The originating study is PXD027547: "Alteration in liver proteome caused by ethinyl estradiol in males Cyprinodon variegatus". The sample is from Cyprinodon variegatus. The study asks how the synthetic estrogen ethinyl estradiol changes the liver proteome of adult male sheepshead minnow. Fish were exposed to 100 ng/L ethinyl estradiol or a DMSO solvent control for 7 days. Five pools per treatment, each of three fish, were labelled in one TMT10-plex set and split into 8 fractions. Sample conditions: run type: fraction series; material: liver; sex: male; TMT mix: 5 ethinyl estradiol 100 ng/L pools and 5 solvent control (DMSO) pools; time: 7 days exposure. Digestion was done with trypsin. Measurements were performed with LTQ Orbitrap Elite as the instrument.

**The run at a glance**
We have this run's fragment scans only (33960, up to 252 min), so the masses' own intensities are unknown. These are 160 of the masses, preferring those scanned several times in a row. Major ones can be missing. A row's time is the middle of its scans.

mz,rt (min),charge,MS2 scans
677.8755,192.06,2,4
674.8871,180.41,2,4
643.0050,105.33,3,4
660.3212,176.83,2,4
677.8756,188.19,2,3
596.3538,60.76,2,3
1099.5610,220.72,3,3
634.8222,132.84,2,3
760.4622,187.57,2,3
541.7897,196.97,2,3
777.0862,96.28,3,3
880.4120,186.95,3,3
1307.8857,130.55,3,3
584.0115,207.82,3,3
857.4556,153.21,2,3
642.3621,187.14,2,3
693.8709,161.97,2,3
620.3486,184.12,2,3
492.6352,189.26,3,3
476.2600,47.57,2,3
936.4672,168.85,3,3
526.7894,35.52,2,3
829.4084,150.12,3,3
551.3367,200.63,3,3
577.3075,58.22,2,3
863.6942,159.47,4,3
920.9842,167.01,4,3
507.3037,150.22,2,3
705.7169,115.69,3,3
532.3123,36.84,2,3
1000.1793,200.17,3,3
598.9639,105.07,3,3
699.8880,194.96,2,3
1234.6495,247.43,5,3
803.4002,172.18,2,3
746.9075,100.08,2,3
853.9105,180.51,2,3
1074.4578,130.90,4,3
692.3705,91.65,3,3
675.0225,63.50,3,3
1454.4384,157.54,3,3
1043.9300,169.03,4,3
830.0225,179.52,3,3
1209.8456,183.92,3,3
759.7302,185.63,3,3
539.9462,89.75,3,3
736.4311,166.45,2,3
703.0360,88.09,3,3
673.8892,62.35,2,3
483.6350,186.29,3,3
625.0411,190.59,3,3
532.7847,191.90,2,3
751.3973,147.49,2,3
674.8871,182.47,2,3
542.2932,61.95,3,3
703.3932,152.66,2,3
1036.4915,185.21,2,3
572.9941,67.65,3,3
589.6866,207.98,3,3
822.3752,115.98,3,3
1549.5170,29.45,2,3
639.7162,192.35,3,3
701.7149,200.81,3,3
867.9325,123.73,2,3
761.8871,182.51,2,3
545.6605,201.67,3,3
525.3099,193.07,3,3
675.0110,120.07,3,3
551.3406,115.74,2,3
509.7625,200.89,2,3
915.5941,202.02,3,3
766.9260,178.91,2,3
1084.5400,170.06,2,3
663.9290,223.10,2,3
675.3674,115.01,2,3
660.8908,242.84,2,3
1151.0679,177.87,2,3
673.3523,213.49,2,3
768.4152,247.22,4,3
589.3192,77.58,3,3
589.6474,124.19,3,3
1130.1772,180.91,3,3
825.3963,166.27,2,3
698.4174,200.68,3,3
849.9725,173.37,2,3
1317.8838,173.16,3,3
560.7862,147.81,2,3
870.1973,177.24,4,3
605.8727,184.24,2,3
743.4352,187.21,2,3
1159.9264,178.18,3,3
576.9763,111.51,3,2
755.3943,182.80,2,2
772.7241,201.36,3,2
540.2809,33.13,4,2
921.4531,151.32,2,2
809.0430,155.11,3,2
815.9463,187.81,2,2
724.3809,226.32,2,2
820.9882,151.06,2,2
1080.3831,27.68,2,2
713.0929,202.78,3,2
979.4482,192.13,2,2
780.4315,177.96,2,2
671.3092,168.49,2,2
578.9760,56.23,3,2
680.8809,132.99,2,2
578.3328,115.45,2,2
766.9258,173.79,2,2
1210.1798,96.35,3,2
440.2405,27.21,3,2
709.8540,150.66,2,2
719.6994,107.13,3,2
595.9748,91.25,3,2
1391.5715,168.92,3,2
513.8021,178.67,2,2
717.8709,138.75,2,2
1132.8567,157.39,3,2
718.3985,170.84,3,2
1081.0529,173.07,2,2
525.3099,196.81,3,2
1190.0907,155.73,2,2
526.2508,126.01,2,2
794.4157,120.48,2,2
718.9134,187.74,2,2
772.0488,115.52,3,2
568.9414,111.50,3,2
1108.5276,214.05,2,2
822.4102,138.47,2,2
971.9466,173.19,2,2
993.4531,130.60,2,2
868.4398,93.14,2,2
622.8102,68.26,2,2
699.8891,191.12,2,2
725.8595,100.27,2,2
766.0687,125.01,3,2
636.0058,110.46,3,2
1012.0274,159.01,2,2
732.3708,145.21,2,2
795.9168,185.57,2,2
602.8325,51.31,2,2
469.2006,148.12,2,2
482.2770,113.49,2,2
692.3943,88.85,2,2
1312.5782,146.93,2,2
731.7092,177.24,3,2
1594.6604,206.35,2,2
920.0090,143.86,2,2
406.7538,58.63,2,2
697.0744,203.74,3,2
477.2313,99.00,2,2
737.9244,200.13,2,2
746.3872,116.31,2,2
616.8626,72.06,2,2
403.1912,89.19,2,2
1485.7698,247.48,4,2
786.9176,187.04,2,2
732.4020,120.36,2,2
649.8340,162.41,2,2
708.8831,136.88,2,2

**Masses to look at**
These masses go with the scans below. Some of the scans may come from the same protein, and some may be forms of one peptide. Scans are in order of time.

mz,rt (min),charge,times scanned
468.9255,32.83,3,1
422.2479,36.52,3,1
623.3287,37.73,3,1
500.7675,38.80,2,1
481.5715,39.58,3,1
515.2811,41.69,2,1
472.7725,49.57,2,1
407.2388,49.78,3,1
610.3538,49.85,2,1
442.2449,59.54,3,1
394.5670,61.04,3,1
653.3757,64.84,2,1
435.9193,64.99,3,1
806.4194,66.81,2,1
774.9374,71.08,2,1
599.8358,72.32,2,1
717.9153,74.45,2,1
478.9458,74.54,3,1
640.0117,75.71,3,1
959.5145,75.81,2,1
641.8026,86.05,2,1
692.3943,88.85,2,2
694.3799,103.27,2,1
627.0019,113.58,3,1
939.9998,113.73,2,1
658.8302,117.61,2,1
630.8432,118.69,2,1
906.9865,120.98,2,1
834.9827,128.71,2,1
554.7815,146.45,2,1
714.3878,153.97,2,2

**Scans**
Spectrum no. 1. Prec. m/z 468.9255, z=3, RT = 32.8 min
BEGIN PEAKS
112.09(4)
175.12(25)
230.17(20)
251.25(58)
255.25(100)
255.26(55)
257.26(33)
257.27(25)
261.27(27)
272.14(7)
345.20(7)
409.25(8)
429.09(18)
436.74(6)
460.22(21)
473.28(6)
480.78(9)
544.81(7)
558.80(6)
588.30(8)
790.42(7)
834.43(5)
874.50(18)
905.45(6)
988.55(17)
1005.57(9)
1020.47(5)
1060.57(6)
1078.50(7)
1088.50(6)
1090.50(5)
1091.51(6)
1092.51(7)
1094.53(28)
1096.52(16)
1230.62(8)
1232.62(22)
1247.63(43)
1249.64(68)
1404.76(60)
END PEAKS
Peptide call: [TMT6plex]-DDK[TMT6plex]GNQNR [almost certain]
Protein: Vacuolar protein sorting-associated protein 28 homolog (A0A3Q2DF56)
Peak identities: p at 1404.76, y1 at 175.12, b2 at 460.22, intact tag at 230.17, b4 at 874.50, b5 at 988.55, b3 2+ at 409.25, b1 at 345.20, y2-NH3 at 272.14, y6 2+ at 473.28, y7 at 1060.57, b6 2+ at 558.80, immonium R-NH3 at 112.09

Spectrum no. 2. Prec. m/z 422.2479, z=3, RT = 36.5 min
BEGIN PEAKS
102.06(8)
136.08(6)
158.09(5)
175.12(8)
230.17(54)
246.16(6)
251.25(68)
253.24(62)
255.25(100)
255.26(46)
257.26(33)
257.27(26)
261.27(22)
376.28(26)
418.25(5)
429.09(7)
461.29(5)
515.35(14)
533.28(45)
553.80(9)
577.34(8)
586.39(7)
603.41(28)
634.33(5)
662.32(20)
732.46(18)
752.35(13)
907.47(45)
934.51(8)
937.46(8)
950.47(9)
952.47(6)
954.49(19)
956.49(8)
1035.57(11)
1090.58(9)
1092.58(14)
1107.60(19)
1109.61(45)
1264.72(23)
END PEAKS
Peptide call: [TMT6plex]-TSDEARK[TMT6plex] [almost certain]
Protein: Glucose-6-phosphate isomerase (A0A3Q2G2P3)
Peak identities: intact tag at 230.17, b3 at 533.28, y3 at 603.41, y1 at 376.28, p at 1264.72, b4 at 662.32, y4 at 732.46, y2-NH3 at 515.35, immonium E at 102.06, y6 at 934.51, y3-NH3 at 586.39, a4 at 634.33, b2 at 418.25

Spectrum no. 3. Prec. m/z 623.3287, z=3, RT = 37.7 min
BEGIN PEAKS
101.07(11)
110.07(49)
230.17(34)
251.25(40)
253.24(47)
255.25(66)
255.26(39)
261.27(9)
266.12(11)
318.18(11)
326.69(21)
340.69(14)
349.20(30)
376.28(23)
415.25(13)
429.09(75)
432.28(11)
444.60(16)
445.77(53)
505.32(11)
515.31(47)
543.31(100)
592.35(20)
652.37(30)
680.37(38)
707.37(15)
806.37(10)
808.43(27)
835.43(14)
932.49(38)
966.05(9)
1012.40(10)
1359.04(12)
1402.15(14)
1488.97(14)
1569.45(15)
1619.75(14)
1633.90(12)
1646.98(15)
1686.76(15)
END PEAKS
Peptide call: [TMT6plex]-AGGQHQQPQDSEK[TMT6plex] [almost certain]
Protein: TBC1 domain family member 24 (A0A3Q2C7J8)
Peak identities: b4 at 543.31, immonium H at 110.07, a4 at 515.31, y6 at 932.49, b5 at 680.37, intact tag at 230.17, a5 at 652.37, b6 at 808.43, y1 at 376.28, y3 at 592.35, y4 at 707.37, y5 at 835.43, b5 2+ at 340.69, b3 at 415.25, immonium Q at 101.07, y2 at 505.32

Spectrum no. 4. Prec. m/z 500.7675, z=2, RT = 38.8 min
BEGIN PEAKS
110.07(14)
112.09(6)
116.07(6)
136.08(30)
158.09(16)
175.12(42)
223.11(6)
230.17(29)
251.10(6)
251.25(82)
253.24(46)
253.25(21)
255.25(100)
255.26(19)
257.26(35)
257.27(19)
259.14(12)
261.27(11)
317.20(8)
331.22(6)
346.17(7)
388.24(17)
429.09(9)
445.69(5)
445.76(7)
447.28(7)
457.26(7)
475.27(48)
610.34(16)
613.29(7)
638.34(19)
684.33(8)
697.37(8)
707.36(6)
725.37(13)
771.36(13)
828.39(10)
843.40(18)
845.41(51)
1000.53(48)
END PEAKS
Peptide call: [TMT6plex]-SASYSTR [almost certain]
Protein: Glyoxylate reductase/hydroxypyruvate reductase (A0A3Q2GP95)
Peak identities: b3 at 475.27, p at 1000.53, y1 at 175.12, immonium Y at 136.08, intact tag at 230.17, b4 at 638.34, b2 at 388.24, y1-NH3 at 158.09, a4 at 610.34, b5 at 725.37, y2-NH3 at 259.14, y6 at 684.33, b1 at 317.20, a5 at 697.37, b3-H2O at 457.26, y3-NH3 at 346.17, y5 at 613.29, a3 at 447.28, immonium R-NH3 at 112.09, b5-H2O at 707.36

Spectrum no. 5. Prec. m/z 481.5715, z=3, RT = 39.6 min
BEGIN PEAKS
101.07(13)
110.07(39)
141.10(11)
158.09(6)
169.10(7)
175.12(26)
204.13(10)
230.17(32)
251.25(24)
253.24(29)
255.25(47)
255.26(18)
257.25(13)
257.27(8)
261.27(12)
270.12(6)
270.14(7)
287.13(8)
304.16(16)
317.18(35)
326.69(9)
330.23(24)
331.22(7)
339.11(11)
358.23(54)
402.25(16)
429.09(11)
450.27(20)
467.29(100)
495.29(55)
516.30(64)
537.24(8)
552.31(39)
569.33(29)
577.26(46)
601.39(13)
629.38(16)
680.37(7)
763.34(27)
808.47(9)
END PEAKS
Peptide call: [TMT6plex]-QHGQWGSEER [almost certain]
Protein: Galectin (A0A3Q2E3R3)
Peak identities: a2 at 467.29, b2 at 495.29, b1 at 358.23, y5 at 577.26, immonium H at 110.07, b3 at 552.31, intact tag at 230.17, y6 at 763.34, y1 at 175.12, a1 at 330.23, y2 at 304.16, immonium Q at 101.07, y2-NH3 at 287.13, b4 at 680.37, y1-NH3 at 158.09

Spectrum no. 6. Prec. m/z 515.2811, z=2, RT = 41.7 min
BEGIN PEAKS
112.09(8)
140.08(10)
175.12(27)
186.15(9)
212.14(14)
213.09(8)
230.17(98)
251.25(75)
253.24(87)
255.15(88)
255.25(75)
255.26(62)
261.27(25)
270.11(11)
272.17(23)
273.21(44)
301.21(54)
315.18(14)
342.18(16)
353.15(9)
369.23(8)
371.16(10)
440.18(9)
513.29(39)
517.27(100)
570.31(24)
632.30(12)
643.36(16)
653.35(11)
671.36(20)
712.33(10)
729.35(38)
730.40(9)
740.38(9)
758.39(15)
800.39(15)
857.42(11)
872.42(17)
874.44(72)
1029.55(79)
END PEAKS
Peptide call: [TMT6plex]-APDGTSPR [almost certain]
Protein: Myotrophin (A0A3Q2C6S6)
Peak identities: y5 at 517.27, intact tag at 230.17, y2-NH3 at 255.15, p at 1029.55, b1 at 301.21, a1 at 273.21, b3 at 513.29, y7 at 729.35, y1 at 175.12, b4 at 570.31, y2 at 272.17, b5 at 671.36, a5 at 643.36, y3-NH3 at 342.18, b6 at 758.39, y6 at 632.30, int(PDG) at 270.11, b5-H2O at 653.35, int(PDGT) at 371.16, y7-NH3 at 712.33, b6-H2O at 740.38, immonium R-NH3 at 112.09, int(PD) at 213.09

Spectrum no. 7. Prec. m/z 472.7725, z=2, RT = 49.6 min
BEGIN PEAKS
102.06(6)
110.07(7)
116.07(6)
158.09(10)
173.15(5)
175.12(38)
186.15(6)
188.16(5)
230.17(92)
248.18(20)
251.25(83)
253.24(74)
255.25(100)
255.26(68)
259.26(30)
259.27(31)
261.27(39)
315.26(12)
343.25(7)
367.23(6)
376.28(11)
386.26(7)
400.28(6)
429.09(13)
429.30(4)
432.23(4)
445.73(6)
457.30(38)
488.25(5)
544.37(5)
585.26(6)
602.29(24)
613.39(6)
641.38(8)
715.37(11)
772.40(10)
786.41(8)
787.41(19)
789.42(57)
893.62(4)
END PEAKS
Peptide call: [TMT6plex]-IGGPSER [highly likely]
Protein: Fumarate lyase N-terminal domain-containing protein (A0A3Q2G996)
Peak identities: intact tag at 230.17, b3 at 457.30, y1 at 175.12, y6 at 602.29, a1 at 315.26, y1-NH3 at 158.09, b5 at 641.38, b1 at 343.25, a5 at 613.39, b2 at 400.28, immonium E at 102.06, y6-NH3 at 585.26, y4 at 488.25, a3 at 429.30

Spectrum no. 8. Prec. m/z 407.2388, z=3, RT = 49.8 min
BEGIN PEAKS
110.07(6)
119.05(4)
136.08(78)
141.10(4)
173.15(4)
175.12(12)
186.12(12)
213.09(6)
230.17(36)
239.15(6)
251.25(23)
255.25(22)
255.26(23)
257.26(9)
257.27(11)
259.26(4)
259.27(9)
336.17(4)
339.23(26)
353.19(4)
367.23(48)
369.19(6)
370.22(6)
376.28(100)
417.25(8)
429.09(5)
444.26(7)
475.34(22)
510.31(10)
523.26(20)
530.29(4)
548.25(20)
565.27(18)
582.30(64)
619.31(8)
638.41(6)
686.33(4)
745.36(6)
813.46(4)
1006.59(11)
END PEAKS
Peptide call: NVRPDYVK[TMT6plex] [almost certain]
Protein: Superoxide dismutase (A0A3Q2DLC5)
Peak identities: y1 at 376.28, immonium Y at 136.08, b5 at 582.30, intact tag at 230.17, y2 at 475.34, b5-NH3 at 565.27, a2 at 186.12, y6 at 1006.59, b3 at 370.22, y3 at 638.41, int(PD) at 213.09, int(RPD) at 369.19, b6 at 745.36, b3-NH3 at 353.19

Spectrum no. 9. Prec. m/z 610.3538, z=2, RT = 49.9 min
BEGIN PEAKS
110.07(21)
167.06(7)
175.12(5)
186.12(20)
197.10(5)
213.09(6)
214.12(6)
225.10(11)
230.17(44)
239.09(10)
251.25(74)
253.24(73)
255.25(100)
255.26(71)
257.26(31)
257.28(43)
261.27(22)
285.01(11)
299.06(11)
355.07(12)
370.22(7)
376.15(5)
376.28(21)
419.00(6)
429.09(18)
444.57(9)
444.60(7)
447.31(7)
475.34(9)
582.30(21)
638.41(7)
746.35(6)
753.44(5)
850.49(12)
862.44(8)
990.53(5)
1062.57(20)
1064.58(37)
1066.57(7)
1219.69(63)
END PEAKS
The same neutral mass as scan 8, in a different charge state and at about the same time. The peaks in common include scan 8's b3, b5, y1, y2 and y3.
Peptide call: NVRPDYVK[TMT6plex] [highly likely]
Protein: Superoxide dismutase (A0A3Q2DLC5)
Peak identities: p at 1219.69, intact tag at 230.17, b5 at 582.30, y1 at 376.28, a2 at 186.12, y5 at 850.49, y2 at 475.34, y3 at 638.41, b3 at 370.22, b2 at 214.12, y4 at 753.44

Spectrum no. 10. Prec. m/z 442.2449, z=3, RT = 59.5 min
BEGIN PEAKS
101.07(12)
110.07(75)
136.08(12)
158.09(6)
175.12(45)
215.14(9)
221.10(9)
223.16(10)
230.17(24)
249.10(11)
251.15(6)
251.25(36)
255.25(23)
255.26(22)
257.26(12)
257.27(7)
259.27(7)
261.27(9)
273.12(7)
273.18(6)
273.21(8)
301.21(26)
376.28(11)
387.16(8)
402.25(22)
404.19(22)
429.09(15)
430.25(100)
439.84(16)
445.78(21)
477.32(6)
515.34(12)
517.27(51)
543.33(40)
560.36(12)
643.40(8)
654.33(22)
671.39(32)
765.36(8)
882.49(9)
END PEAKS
Peptide call: [TMT6plex]-AELQHLNDR [almost certain]
Protein: Desmin (A0A3Q2CCF5)
Peak identities: b2 at 430.25, immonium H at 110.07, y4 at 517.27, y1 at 175.12, b3 at 543.33, b4 at 671.39, b1 at 301.21, intact tag at 230.17, y5 at 654.33, a2 at 402.25, y3 at 404.19, immonium Q at 101.07, a3 at 515.34, int(HL-CO) at 223.16, y3-NH3 at 387.16, a4 at 643.40, a1 at 273.21, y6-NH3 at 765.36, y2-NH3 at 273.12, int(HL) at 251.15, y1-NH3 at 158.09

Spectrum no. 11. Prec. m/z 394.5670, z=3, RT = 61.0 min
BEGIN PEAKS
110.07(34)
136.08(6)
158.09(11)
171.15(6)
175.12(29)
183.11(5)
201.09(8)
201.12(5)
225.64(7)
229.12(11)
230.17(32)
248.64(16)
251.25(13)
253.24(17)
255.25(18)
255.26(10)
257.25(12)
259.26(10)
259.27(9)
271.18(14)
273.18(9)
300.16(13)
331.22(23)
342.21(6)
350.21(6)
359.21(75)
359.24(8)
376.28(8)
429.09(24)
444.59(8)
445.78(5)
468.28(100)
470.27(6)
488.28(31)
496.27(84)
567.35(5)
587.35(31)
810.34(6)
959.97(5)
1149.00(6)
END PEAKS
Peptide call: [TMT6plex]-EHVVEALR [almost certain]
Protein: Ribosomal protein L10 (A0A3Q2E1S8)
Peak identities: a2 at 468.28, b2 at 496.27, b1 at 359.21, immonium H at 110.07, intact tag at 230.17, y5 at 587.35, y4 at 488.28, y1 at 175.12, a1 at 331.22, b2 2+ at 248.64, y2-NH3 at 271.18, int(VEA) at 300.16, y1-NH3 at 158.09, int(VE) at 229.12, y3 at 359.24, int(EA) at 201.09, y3-NH3 at 342.21, y4-H2O at 470.27, int(VE-CO) at 201.12, a3 at 567.35

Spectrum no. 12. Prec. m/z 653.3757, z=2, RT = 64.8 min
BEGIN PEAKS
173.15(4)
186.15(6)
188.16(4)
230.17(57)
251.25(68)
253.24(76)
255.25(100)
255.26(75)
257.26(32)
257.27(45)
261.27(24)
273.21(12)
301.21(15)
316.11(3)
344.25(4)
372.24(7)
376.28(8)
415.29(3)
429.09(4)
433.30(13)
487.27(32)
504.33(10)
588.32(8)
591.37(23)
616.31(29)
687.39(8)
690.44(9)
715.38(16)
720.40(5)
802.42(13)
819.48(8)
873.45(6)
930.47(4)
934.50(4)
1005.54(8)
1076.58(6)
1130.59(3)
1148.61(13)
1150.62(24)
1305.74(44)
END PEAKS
Peptide call: [TMT6plex]-AADEVSAGK[TMT6plex] [almost certain]
Protein: Fumarate lyase N-terminal domain-containing protein (A0A3Q2G996)
Peak identities: intact tag at 230.17, p at 1305.74, b3 at 487.27, b4 at 616.31, y4 at 591.37, b5 at 715.38, b1 at 301.21, y2 at 433.30, b6 at 802.42, a1 at 273.21, y3 at 504.33, y5 at 690.44, a4 at 588.32, y1 at 376.28, y8 at 1005.54, y6 at 819.48, a5 at 687.39, b2 at 372.24, b7 at 873.45, y7 at 934.50, b8 at 930.47, a2 at 344.25, int(ADE) at 316.11, y2-H2O at 415.29

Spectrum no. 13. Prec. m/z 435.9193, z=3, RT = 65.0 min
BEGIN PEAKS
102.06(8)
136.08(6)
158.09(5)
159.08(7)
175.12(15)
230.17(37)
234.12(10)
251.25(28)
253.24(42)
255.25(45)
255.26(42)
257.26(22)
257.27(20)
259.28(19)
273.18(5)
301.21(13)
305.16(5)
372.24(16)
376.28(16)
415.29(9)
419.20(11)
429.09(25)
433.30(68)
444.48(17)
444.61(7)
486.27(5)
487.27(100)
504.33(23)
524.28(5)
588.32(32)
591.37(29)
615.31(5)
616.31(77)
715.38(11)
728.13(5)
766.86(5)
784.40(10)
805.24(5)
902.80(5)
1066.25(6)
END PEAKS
Same neutral mass as scan 12, in a different charge state and at about the same time. Recurring here: scan 12's b2, b3, b4, b5, y1, y2, y3 and y4.
Peptide call: [TMT6plex]-AADEVSAGK[TMT6plex] [almost certain]
Protein: Fumarate lyase N-terminal domain-containing protein (A0A3Q2G996)
Peak identities: b3 at 487.27, b4 at 616.31, y2 at 433.30, intact tag at 230.17, a4 at 588.32, y4 at 591.37, y3 at 504.33, y1 at 376.28, b2 at 372.24, b1 at 301.21, b5 at 715.38, b6-H2O at 784.40, y2-H2O at 415.29, immonium E at 102.06, int(SA) at 159.08

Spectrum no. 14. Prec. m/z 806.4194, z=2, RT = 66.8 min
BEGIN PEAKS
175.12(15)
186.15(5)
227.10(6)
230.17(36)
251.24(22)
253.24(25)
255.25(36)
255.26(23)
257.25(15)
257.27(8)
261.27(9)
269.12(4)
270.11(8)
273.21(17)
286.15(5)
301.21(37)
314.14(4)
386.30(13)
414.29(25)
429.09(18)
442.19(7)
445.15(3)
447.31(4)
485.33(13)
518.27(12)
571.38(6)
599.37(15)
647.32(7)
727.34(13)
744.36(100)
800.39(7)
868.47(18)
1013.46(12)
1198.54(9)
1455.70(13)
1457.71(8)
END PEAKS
Peptide call: [TMT6plex]-AIANPGDPESQQR [almost certain]
Protein: Talin 1 (A0A3Q2DFV7)
Peak identities: y6 at 744.36, b1 at 301.21, intact tag at 230.17, b2 at 414.29, b7 at 868.47, a1 at 273.21, b4 at 599.37, y1 at 175.12, a2 at 386.30, b3 at 485.33, y6-NH3 at 727.34, y4 at 518.27, y9 at 1013.46, y11 at 1198.54, int(PGD) at 270.11, int(PESQ) at 442.19, a4 at 571.38, int(PE) at 227.10, y2-NH3 at 286.15, int(PES) at 314.14, int(NPG) at 269.12

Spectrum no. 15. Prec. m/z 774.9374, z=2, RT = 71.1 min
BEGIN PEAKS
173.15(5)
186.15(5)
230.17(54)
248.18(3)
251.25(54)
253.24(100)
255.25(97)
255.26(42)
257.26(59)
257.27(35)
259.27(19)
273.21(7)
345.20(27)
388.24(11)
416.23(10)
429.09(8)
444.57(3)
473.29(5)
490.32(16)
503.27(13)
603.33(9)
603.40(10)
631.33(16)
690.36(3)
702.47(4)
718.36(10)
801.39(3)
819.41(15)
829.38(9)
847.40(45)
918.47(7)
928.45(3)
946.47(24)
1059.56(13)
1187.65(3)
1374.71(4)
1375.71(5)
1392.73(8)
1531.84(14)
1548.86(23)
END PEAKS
Peptide call: [TMT6plex]-DASQSEVIK[TMT6plex]N [almost certain]
Protein: Myotrophin (A0A3Q2C6S6)
Peak identities: intact tag at 230.17, b6 at 847.40, b1 at 345.20, b7 at 946.47, p at 1548.86, y2 at 490.32, b4 at 631.33, a6 at 819.41, b8 at 1059.56, b3 at 503.27, a2 at 388.24, y3 at 603.40, b5 at 718.36, b2 at 416.23, a4 at 603.33, b6-H2O at 829.38, a7 at 918.47, y2-NH3 at 473.29, y4 at 702.47, y9-NH3 at 1187.65, a5 at 690.36, b7-H2O at 928.45

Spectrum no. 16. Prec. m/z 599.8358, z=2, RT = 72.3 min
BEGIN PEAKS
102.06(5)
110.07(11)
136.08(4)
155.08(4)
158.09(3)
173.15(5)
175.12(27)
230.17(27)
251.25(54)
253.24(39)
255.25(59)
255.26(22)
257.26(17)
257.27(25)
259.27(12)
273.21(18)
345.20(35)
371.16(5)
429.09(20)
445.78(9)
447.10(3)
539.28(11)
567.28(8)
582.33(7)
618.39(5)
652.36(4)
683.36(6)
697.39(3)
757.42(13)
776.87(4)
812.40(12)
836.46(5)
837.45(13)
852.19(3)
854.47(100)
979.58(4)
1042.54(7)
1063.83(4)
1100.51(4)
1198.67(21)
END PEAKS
Peptide call: [TMT6plex]-DPPGSEVIR [highly likely]
Protein: Paraoxonase (A0A3Q2CMZ6)
Peak identities: y8 at 854.47, b1 at 345.20, y1 at 175.12, intact tag at 230.17, p at 1198.67, y8-NH3 at 837.45, y7 at 757.42, b6 at 812.40, int(PPGSEV) at 567.28, b5 at 683.36, int(PGSE) at 371.16, immonium E at 102.06, y8-H2O at 836.46, y1-NH3 at 158.09

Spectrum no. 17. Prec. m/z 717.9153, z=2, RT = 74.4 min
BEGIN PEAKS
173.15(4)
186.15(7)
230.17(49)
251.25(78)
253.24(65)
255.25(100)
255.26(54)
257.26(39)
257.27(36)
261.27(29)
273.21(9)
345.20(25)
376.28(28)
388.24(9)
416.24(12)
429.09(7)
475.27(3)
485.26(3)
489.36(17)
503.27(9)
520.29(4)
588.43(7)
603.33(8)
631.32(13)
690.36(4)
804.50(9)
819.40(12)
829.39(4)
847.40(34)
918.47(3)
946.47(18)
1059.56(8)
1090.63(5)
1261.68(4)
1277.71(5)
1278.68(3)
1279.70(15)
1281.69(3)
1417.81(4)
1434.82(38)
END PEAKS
Against scan 15, this peptide measures about 114.04 Da lighter. Recurring here: scan 15's b1, b2, b3, b4, b6, b7 and b8. Moved by the same mass: scan 15's y2 to 376.28 (y1 here), y3 to 489.36 (y2 here), y4 to 588.43 (y3 here).
Peptide call: [TMT6plex]-DASQSEVIK[TMT6plex] [almost certain]
Protein: Myotrophin (A0A3Q2C6S6)
Peak identities: intact tag at 230.17, p at 1434.82, b6 at 847.40, y1 at 376.28, b1 at 345.20, b7 at 946.47, y2 at 489.36, b4 at 631.32, b2 at 416.24, a6 at 819.40, y5 at 804.50, a2 at 388.24, b3 at 503.27, b8 at 1059.56, a4 at 603.33, y3 at 588.43, y8 at 1090.63, b6-H2O at 829.39, a3 at 475.27, b3-H2O at 485.26, a7 at 918.47

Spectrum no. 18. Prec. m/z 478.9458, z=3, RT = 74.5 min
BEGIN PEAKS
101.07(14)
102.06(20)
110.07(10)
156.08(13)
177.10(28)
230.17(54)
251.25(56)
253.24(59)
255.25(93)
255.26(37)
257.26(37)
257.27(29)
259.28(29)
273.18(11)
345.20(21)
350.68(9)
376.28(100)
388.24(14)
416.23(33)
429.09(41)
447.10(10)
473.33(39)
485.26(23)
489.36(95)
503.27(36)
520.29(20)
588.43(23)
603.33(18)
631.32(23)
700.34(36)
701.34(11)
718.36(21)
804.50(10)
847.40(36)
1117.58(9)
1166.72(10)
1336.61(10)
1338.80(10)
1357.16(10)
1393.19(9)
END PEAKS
The same neutral mass as scan 17, in a different charge state and at about the same time. Recurring here: that scan's b2, b3, b4, b6, y1, y2, y3 and y5.
Peptide call: [TMT6plex]-DASQSEVIK[TMT6plex] [almost certain]
Protein: Myotrophin (A0A3Q2C6S6)
Peak identities: y1 at 376.28, y2 at 489.36, intact tag at 230.17, b5-H2O at 700.34, b6 at 847.40, b3 at 503.27, b2 at 416.23, y3 at 588.43, b4 at 631.32, b3-H2O at 485.26, b1 at 345.20, b5 at 718.36, immonium E at 102.06, a4 at 603.33, a2 at 388.24, immonium Q at 101.07, b5-NH3 at 701.34, y5 at 804.50

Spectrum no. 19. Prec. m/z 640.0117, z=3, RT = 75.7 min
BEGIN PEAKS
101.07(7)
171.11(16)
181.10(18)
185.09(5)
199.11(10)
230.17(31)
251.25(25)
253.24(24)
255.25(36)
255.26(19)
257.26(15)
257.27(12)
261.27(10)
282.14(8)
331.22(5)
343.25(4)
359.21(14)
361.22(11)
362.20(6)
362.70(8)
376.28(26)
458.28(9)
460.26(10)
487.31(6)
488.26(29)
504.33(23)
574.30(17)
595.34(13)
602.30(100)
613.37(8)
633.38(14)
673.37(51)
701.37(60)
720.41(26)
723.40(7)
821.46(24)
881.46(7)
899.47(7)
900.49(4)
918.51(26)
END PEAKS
Peptide call: [TMT6plex]-EENVPTTPTSEQK[TMT6plex] [almost certain]
Protein: DNA-(apurinic or apyrimidinic site) lyase (A0A3Q2DY75)
Peak identities: b3 at 602.30, b4 at 701.37, a4 at 673.37, intact tag at 230.17, b2 at 488.26, y1 at 376.28, y6 at 918.51, y4 at 720.41, y5 at 821.46, y2 at 504.33, int(PT-H2O) at 181.10, a3 at 574.30, int(PT-CO) at 171.11, y3 at 633.38, b1 at 359.21, int(PT) at 199.11, a2 at 460.26, immonium Q at 101.07, b6-H2O at 881.46, b6 at 899.47, y2-NH3 at 487.31, a1 at 331.22, y6-H2O at 900.49

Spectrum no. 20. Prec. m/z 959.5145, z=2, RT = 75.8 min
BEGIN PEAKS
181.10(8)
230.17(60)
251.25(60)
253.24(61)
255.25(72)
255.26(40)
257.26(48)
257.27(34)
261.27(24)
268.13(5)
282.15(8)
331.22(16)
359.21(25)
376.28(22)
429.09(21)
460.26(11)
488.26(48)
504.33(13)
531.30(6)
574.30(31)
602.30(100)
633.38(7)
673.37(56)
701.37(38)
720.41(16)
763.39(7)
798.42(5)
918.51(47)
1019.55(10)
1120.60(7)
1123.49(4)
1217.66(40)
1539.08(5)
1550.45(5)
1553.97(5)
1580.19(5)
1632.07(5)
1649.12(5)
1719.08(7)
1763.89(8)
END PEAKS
Same neutral mass as scan 19, at another charge and at about the same time. Recurring here: scan 19's b2, b3, b4, y1, y2, y3, y4 and y6.
Peptide call: [TMT6plex]-EENVPTTPTSEQK[TMT6plex] [almost certain]
Protein: DNA-(apurinic or apyrimidinic site) lyase (A0A3Q2DY75)
Peak identities: b3 at 602.30, intact tag at 230.17, a4 at 673.37, b2 at 488.26, y6 at 918.51, y9 at 1217.66, b4 at 701.37, a3 at 574.30, b1 at 359.21, y1 at 376.28, y4 at 720.41, a1 at 331.22, y2 at 504.33, a2 at 460.26, y7 at 1019.55, y3 at 633.38, y8 at 1120.60, b5 at 798.42

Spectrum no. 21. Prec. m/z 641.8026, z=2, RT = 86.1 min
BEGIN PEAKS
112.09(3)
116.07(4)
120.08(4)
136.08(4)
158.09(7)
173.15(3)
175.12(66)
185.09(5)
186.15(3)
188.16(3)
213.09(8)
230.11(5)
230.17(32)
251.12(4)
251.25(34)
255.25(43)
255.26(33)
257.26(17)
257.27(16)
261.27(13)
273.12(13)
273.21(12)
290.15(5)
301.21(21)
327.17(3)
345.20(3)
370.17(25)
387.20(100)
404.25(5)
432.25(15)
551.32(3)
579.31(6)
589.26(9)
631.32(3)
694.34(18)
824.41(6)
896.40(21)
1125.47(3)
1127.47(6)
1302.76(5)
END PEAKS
Peptide call: [TMT6plex]-AMFDSDPDR [almost certain]
Protein: Glucose-6-phosphate isomerase (A0A3Q2G2P3)
Peak identities: y3 at 387.20, y1 at 175.12, intact tag at 230.17, y3-NH3 at 370.17, b1 at 301.21, b6 at 896.40, b4 at 694.34, b2 at 432.25, y2-NH3 at 273.12, a1 at 273.21, y5 at 589.26, int(DP) at 213.09, y1-NH3 at 158.09, b3 at 579.31, y2 at 290.15, int(DP-CO) at 185.09, a2 at 404.25, immonium F at 120.08, immonium R-NH3 at 112.09, a3 at 551.32

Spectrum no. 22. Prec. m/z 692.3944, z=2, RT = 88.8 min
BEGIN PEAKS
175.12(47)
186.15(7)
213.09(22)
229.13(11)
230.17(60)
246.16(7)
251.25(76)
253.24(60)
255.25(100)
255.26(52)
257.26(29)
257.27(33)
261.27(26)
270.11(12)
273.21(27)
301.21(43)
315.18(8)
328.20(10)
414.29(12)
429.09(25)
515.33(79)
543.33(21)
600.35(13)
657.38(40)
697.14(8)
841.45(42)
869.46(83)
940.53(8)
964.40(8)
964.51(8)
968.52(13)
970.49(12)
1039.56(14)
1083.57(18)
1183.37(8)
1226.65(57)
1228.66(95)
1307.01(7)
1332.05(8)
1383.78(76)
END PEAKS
Peptide call: [TMT6plex]-ALEGGPDVAVAR [almost certain]
Protein: Cytochrome c oxidase assembly factor 7 (A0A3Q2DF89)
Peak identities: b7 at 869.46, y5 at 515.33, p at 1383.78, intact tag at 230.17, y1 at 175.12, b1 at 301.21, y9 at 841.45, b5 at 657.38, a1 at 273.21, b3 at 543.33, y11 at 1083.57, b9 at 1039.56, b4 at 600.35, b8 at 968.52, int(GPD) at 270.11, y10 at 970.49, b2 at 414.29, y2-NH3 at 229.13, y3-NH3 at 328.20, a8 at 940.53, y2 at 246.16

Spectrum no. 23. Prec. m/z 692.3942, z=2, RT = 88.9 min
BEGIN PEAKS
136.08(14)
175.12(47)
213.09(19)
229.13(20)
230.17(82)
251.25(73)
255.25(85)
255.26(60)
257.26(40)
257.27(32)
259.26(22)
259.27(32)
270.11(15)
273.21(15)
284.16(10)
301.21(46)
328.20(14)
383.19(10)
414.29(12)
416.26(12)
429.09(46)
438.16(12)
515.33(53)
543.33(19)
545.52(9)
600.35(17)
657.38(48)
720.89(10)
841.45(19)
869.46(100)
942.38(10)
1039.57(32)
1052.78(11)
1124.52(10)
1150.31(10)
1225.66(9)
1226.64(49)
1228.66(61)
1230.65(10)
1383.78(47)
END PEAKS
The same precursor as scan 22 and at about the same time. Recurring here: scan 22's b3, b4, b5, b7, b9, y1, y5 and y9.
Peptide call: [TMT6plex]-ALEGGPDVAVAR [almost certain]
Protein: Cytochrome c oxidase assembly factor 7 (A0A3Q2DF89)
Peak identities: b7 at 869.46, intact tag at 230.17, y5 at 515.33, b5 at 657.38, p at 1383.78, y1 at 175.12, b1 at 301.21, b9 at 1039.57, y2-NH3 at 229.13, y9 at 841.45, b3 at 543.33, b4 at 600.35, a1 at 273.21, int(GPD) at 270.11, y3-NH3 at 328.20, y4 at 416.26, b2 at 414.29, int(PDVA) at 383.19

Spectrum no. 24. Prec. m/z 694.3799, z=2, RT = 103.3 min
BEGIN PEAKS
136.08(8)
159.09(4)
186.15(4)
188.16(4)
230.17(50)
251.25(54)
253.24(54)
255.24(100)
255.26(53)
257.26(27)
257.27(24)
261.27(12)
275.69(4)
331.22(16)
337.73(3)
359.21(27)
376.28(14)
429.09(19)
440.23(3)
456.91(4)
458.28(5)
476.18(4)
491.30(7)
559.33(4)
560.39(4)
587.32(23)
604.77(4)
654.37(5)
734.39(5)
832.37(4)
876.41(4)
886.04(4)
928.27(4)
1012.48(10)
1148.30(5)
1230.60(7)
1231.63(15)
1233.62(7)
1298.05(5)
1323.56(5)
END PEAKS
Peptide call: [TMT6plex]-EVEFYDK[TMT6plex] [almost certain]
Protein: Zinc finger, FYVE domain containing 21 (A0A3Q2D9J5)
Peak identities: intact tag at 230.17, b1 at 359.21, b3 at 587.32, a1 at 331.22, y1 at 376.28, b6 at 1012.48, immonium Y at 136.08, y2 at 491.30, b4 at 734.39, y3 at 654.37, b2 at 458.28, a3 at 559.33

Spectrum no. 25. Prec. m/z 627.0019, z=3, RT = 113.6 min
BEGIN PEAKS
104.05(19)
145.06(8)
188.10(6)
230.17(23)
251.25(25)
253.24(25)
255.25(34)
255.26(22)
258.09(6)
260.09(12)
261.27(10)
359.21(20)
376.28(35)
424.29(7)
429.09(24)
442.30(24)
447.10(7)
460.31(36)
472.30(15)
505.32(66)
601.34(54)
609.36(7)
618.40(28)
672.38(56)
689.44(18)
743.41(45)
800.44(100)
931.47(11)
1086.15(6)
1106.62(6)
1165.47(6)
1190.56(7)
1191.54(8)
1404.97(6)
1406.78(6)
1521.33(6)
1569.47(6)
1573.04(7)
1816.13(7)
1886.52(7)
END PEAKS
Peptide call: [TMT6plex]-ELEAAGMSGDALEK[TMT6plex] [almost certain]
Protein: Glucose-6-phosphate isomerase (A0A3Q2G2P3)
Peak identities: b6 at 800.44, y2 at 505.32, b4 at 672.38, b3 at 601.34, b5 at 743.41, y1 at 376.28, y3 at 618.40, intact tag at 230.17, b1 at 359.21, immonium M at 104.05, y4 at 689.44, b2 at 472.30, int(SGD) at 260.09, b7 at 931.47, int(SG) at 145.06, b10 at 1190.56

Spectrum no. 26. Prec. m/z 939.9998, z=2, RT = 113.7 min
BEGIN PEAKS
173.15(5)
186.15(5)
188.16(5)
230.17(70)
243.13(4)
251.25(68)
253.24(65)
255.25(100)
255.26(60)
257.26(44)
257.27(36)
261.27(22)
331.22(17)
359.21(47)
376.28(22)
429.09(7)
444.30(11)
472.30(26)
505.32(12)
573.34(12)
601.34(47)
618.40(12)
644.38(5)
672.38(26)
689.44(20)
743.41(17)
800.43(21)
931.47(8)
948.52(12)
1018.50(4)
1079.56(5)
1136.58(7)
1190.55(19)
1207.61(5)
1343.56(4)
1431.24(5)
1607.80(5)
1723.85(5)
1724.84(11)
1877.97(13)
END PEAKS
The same neutral mass as scan 25, at another charge and at about the same time. The peaks in common include that scan's b5, b6, b7, b10, y1, y2, y3 and y4.
Peptide call: [TMT6plex]-ELEAAGMSGDALEK[TMT6plex] [almost certain]
Protein: Glucose-6-phosphate isomerase (A0A3Q2G2P3)
Peak identities: intact tag at 230.17, b3 at 601.34, b1 at 359.21, b2 at 472.30, b4 at 672.38, y1 at 376.28, b6 at 800.43, y4 at 689.44, b10 at 1190.55, a1 at 331.22, b5 at 743.41, y2 at 505.32, a3 at 573.34, y3 at 618.40, y7 at 948.52, a2 at 444.30, b7 at 931.47, y9 at 1136.58, y8 at 1079.56, y10 at 1207.61, a4 at 644.38, b8 at 1018.50

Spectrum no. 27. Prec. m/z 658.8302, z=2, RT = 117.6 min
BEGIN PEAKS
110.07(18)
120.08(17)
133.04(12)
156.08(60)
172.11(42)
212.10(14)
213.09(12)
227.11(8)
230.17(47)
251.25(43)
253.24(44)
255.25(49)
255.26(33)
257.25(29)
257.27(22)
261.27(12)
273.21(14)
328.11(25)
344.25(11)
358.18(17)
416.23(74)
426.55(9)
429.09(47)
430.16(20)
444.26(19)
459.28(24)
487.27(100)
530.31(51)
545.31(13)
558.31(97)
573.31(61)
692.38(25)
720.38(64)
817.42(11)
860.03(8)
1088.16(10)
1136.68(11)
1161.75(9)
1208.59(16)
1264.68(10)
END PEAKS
Peptide call: [TMT6plex]-VDEFPLC[Carbamidomethyl]AH [almost certain]
Protein: Ribosomal protein L10 (A0A3Q2E1S8)
Peak identities: b4 at 720.38, b3 at 573.31, y1 at 156.08, intact tag at 230.17, a4 at 692.38, b2 at 444.26, immonium H at 110.07, immonium F at 120.08, a3 at 545.31, immonium C(cam) at 133.04, b5 at 817.42, y2 at 227.11

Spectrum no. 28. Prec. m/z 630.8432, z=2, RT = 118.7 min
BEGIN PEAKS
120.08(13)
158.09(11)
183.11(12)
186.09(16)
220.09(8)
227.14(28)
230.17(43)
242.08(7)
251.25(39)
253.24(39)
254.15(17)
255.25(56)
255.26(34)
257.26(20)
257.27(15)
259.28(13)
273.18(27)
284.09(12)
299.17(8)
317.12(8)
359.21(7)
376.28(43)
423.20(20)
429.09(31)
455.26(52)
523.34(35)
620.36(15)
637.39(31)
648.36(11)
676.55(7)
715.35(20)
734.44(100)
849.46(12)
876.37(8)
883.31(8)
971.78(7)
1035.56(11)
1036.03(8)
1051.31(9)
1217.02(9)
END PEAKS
Peptide call: [Acetyl]-ALNADPNFK[TMT6plex] [almost certain]
Protein: Glucose-6-phosphate isomerase (A0A3Q2G2P3)
Peak identities: y4 at 734.44, intact tag at 230.17, y1 at 376.28, y2 at 523.34, y3 at 637.39, b2 at 227.14, y3-NH3 at 620.36, immonium F at 120.08, y5 at 849.46, int(LNA) at 299.17, y4-NH3 2+ at 359.21

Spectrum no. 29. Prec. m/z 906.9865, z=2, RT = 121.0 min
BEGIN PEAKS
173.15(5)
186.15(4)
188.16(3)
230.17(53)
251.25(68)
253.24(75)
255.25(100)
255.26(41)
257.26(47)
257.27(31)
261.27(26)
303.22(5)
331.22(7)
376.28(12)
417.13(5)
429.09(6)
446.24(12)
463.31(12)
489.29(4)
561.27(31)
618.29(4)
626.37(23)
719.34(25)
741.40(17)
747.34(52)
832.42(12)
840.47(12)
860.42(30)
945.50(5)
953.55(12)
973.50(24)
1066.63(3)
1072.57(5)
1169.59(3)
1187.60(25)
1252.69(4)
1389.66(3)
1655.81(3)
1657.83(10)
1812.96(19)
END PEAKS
Peptide call: [TMT6plex]-TDDGEILVDYSK[TMT6plex] [almost certain]
Protein: Glucose-6-phosphate isomerase (A0A3Q2G2P3)
Peak identities: intact tag at 230.17, b5 at 747.34, b3 at 561.27, b6 at 860.42, b9 at 1187.60, a5 at 719.34, b7 at 973.50, y3 at 626.37, p at 1812.96, y4 at 741.40, y2 at 463.31, y1 at 376.28, y6 at 953.55, y5 at 840.47, b2 at 446.24, a6 at 832.42, b1 at 331.22, int(DDGE) at 417.13, b8 at 1072.57, a1 at 303.22, y9 at 1252.69, b4 at 618.29, y7 at 1066.63, b9-H2O at 1169.59

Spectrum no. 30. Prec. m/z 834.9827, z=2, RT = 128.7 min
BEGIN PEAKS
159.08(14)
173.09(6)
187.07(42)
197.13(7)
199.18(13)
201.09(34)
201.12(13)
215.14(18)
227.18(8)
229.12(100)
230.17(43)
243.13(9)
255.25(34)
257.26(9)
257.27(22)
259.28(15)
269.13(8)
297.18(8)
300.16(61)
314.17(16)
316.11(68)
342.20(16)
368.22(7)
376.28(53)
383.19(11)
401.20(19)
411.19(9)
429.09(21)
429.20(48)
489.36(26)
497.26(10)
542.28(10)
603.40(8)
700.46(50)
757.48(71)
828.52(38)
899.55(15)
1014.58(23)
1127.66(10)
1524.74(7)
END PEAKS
Peptide call: IDAELLDAAGPNLK[TMT6plex] [highly likely]
Protein: Glyoxylate reductase/hydroxypyruvate reductase (A0A3Q2GP95)
Peak identities: b2 at 229.12, y5 at 757.48, int(DAE) at 316.11, b3 at 300.16, y1 at 376.28, y4 at 700.46, b4 at 429.20, intact tag at 230.17, int(DA) at 187.07, y6 at 828.52, int(AE) at 201.09, y2 at 489.36, y8 at 1014.58, a4 at 401.20, int(EL-CO) at 215.14, int(LLD) at 342.20, int(AEL) at 314.17, y7 at 899.55, int(DA-CO) at 159.08, int(LL-CO) at 199.18, a2 at 201.12, y9 at 1127.66, b5 at 542.28, int(EL) at 243.13, b4-H2O at 411.19, y3 at 603.40, int(GPN) at 269.13, int(LL) at 227.18, int(AE-CO) at 173.09

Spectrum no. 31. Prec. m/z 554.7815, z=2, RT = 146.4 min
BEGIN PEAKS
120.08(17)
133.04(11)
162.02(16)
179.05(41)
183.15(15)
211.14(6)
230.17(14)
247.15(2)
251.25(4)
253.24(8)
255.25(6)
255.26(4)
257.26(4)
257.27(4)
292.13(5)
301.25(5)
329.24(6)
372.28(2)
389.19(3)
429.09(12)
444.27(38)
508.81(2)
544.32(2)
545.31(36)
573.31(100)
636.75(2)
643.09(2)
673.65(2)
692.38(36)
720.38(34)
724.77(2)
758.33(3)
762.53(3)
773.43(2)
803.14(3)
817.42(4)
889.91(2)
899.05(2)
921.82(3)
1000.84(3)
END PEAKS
Against scan 27, this peptide measures about 208.10 Da lighter. The peaks in common include scan 27's b2, b3 and b4.
Peptide call: [TMT6plex]-VDEFPLC[Carbamidomethyl] [almost certain]
Protein: Ribosomal protein L10 (A0A3Q2E1S8)
Peak identities: b3 at 573.31, y1 at 179.05, b2 at 444.27, a3 at 545.31, a4 at 692.38, b4 at 720.38, immonium F at 120.08, int(PL-CO) at 183.15, intact tag at 230.17, immonium C(cam) at 133.04, b1 at 329.24, int(PL) at 211.14, a1 at 301.25, y2 at 292.13, y3 at 389.19

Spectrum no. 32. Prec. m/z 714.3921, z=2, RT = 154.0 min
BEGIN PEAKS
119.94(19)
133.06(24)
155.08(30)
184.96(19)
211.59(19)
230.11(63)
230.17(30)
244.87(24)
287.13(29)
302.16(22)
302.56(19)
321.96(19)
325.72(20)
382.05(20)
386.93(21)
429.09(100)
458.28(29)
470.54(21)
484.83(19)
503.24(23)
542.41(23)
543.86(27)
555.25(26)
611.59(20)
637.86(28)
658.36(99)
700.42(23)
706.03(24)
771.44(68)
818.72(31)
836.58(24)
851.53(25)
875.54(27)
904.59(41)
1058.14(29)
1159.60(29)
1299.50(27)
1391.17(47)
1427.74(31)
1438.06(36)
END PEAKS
Peptide call: [TMT6plex]-IDAELLDAAGPN [highly likely]
Protein: Glyoxylate reductase/hydroxypyruvate reductase (A0A3Q2GP95)
Peak identities: b4 at 658.36, b5 at 771.44, y2 at 230.11, intact tag at 230.17, b2 at 458.28, y3 at 287.13, y1 at 133.06

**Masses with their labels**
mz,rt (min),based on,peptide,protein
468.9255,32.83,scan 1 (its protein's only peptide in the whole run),[TMT6plex]-DDK[TMT6plex]GNQNR,Vacuolar protein sorting-associated protein 28 homolog (A0A3Q2DF56) (rests on one peptide)
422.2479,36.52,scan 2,[TMT6plex]-TSDEARK[TMT6plex],Glucose-6-phosphate isomerase (A0A3Q2G2P3)
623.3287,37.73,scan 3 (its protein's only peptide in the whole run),[TMT6plex]-AGGQHQQPQDSEK[TMT6plex],TBC1 domain family member 24 (A0A3Q2C7J8) (rests on one peptide)
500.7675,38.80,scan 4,[TMT6plex]-SASYSTR,Glyoxylate reductase/hydroxypyruvate reductase (A0A3Q2GP95)
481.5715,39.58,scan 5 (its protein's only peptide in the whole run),[TMT6plex]-QHGQWGSEER,Galectin (A0A3Q2E3R3) (rests on one peptide)
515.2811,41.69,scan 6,[TMT6plex]-APDGTSPR,Myotrophin (A0A3Q2C6S6)
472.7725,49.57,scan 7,[TMT6plex]-IGGPSER,Fumarate lyase N-terminal domain-containing protein (A0A3Q2G996)
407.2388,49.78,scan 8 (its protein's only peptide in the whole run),NVRPDYVK[TMT6plex],Superoxide dismutase (A0A3Q2DLC5) (rests on one peptide)
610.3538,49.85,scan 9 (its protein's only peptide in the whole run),NVRPDYVK[TMT6plex],Superoxide dismutase (A0A3Q2DLC5) (rests on one peptide)
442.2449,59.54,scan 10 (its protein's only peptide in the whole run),[TMT6plex]-AELQHLNDR,Desmin (A0A3Q2CCF5) (rests on one peptide)
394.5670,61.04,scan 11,[TMT6plex]-EHVVEALR,Ribosomal protein L10 (A0A3Q2E1S8)
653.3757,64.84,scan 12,[TMT6plex]-AADEVSAGK[TMT6plex],Fumarate lyase N-terminal domain-containing protein (A0A3Q2G996)
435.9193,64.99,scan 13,[TMT6plex]-AADEVSAGK[TMT6plex],Fumarate lyase N-terminal domain-containing protein (A0A3Q2G996)
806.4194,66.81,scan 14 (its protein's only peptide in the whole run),[TMT6plex]-AIANPGDPESQQR,Talin 1 (A0A3Q2DFV7) (rests on one peptide)
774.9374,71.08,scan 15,[TMT6plex]-DASQSEVIK[TMT6plex]N,Myotrophin (A0A3Q2C6S6)
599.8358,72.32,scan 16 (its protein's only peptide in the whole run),[TMT6plex]-DPPGSEVIR,Paraoxonase (A0A3Q2CMZ6) (rests on one peptide)
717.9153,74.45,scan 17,[TMT6plex]-DASQSEVIK[TMT6plex],Myotrophin (A0A3Q2C6S6)
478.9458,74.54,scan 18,[TMT6plex]-DASQSEVIK[TMT6plex],Myotrophin (A0A3Q2C6S6)
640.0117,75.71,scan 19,[TMT6plex]-EENVPTTPTSEQK[TMT6plex],DNA-(apurinic or apyrimidinic site) lyase (A0A3Q2DY75)
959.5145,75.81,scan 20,[TMT6plex]-EENVPTTPTSEQK[TMT6plex],DNA-(apurinic or apyrimidinic site) lyase (A0A3Q2DY75)
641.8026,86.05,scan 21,[TMT6plex]-AMFDSDPDR,Glucose-6-phosphate isomerase (A0A3Q2G2P3)
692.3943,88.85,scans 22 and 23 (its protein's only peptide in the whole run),[TMT6plex]-ALEGGPDVAVAR,Cytochrome c oxidase assembly factor 7 (A0A3Q2DF89) (rests on one peptide)
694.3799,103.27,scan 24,[TMT6plex]-EVEFYDK[TMT6plex],"Zinc finger, FYVE domain containing 21 (A0A3Q2D9J5)"
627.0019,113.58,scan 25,[TMT6plex]-ELEAAGMSGDALEK[TMT6plex],Glucose-6-phosphate isomerase (A0A3Q2G2P3)
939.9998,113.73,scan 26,[TMT6plex]-ELEAAGMSGDALEK[TMT6plex],Glucose-6-phosphate isomerase (A0A3Q2G2P3)
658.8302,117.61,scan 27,[TMT6plex]-VDEFPLC[Carbamidomethyl]AH,Ribosomal protein L10 (A0A3Q2E1S8)
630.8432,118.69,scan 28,[Acetyl]-ALNADPNFK[TMT6plex],Glucose-6-phosphate isomerase (A0A3Q2G2P3)
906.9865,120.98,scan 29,[TMT6plex]-TDDGEILVDYSK[TMT6plex],Glucose-6-phosphate isomerase (A0A3Q2G2P3)
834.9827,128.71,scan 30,IDAELLDAAGPNLK[TMT6plex],Glyoxylate reductase/hydroxypyruvate reductase (A0A3Q2GP95)
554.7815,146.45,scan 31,[TMT6plex]-VDEFPLC[Carbamidomethyl],Ribosomal protein L10 (A0A3Q2E1S8)
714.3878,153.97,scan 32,[TMT6plex]-IDAELLDAAGPN,Glyoxylate reductase/hydroxypyruvate reductase (A0A3Q2GP95)

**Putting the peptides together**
- Scans 2, 21, 25, 26, 28 and 29: 5 peptides of Glucose-6-phosphate isomerase (A0A3Q2G2P3). These scans cover residues 2-10, 27-35, 45-56 and 440-460 of its 553 residues.
- Scans 4, 30 and 32: 3 peptides of Glyoxylate reductase/hydroxypyruvate reductase (A0A3Q2GP95). These scans cover residues 93-106 and 326-332 of its 358 residues.
- Scans 6, 15, 17 and 18: 3 peptides of Myotrophin (A0A3Q2C6S6). These scans cover residues 101-118 of its 120 residues.
- Scans 7, 12 and 13: 2 peptides of Fumarate lyase N-terminal domain-containing protein (A0A3Q2G996). These scans cover residues 70-76 and 112-120 of its 137 residues.
- Scans 11, 27 and 31: 3 peptides of Ribosomal protein L10 (A0A3Q2E1S8). These scans cover residues 43-51 and 146-153 of its 215 residues.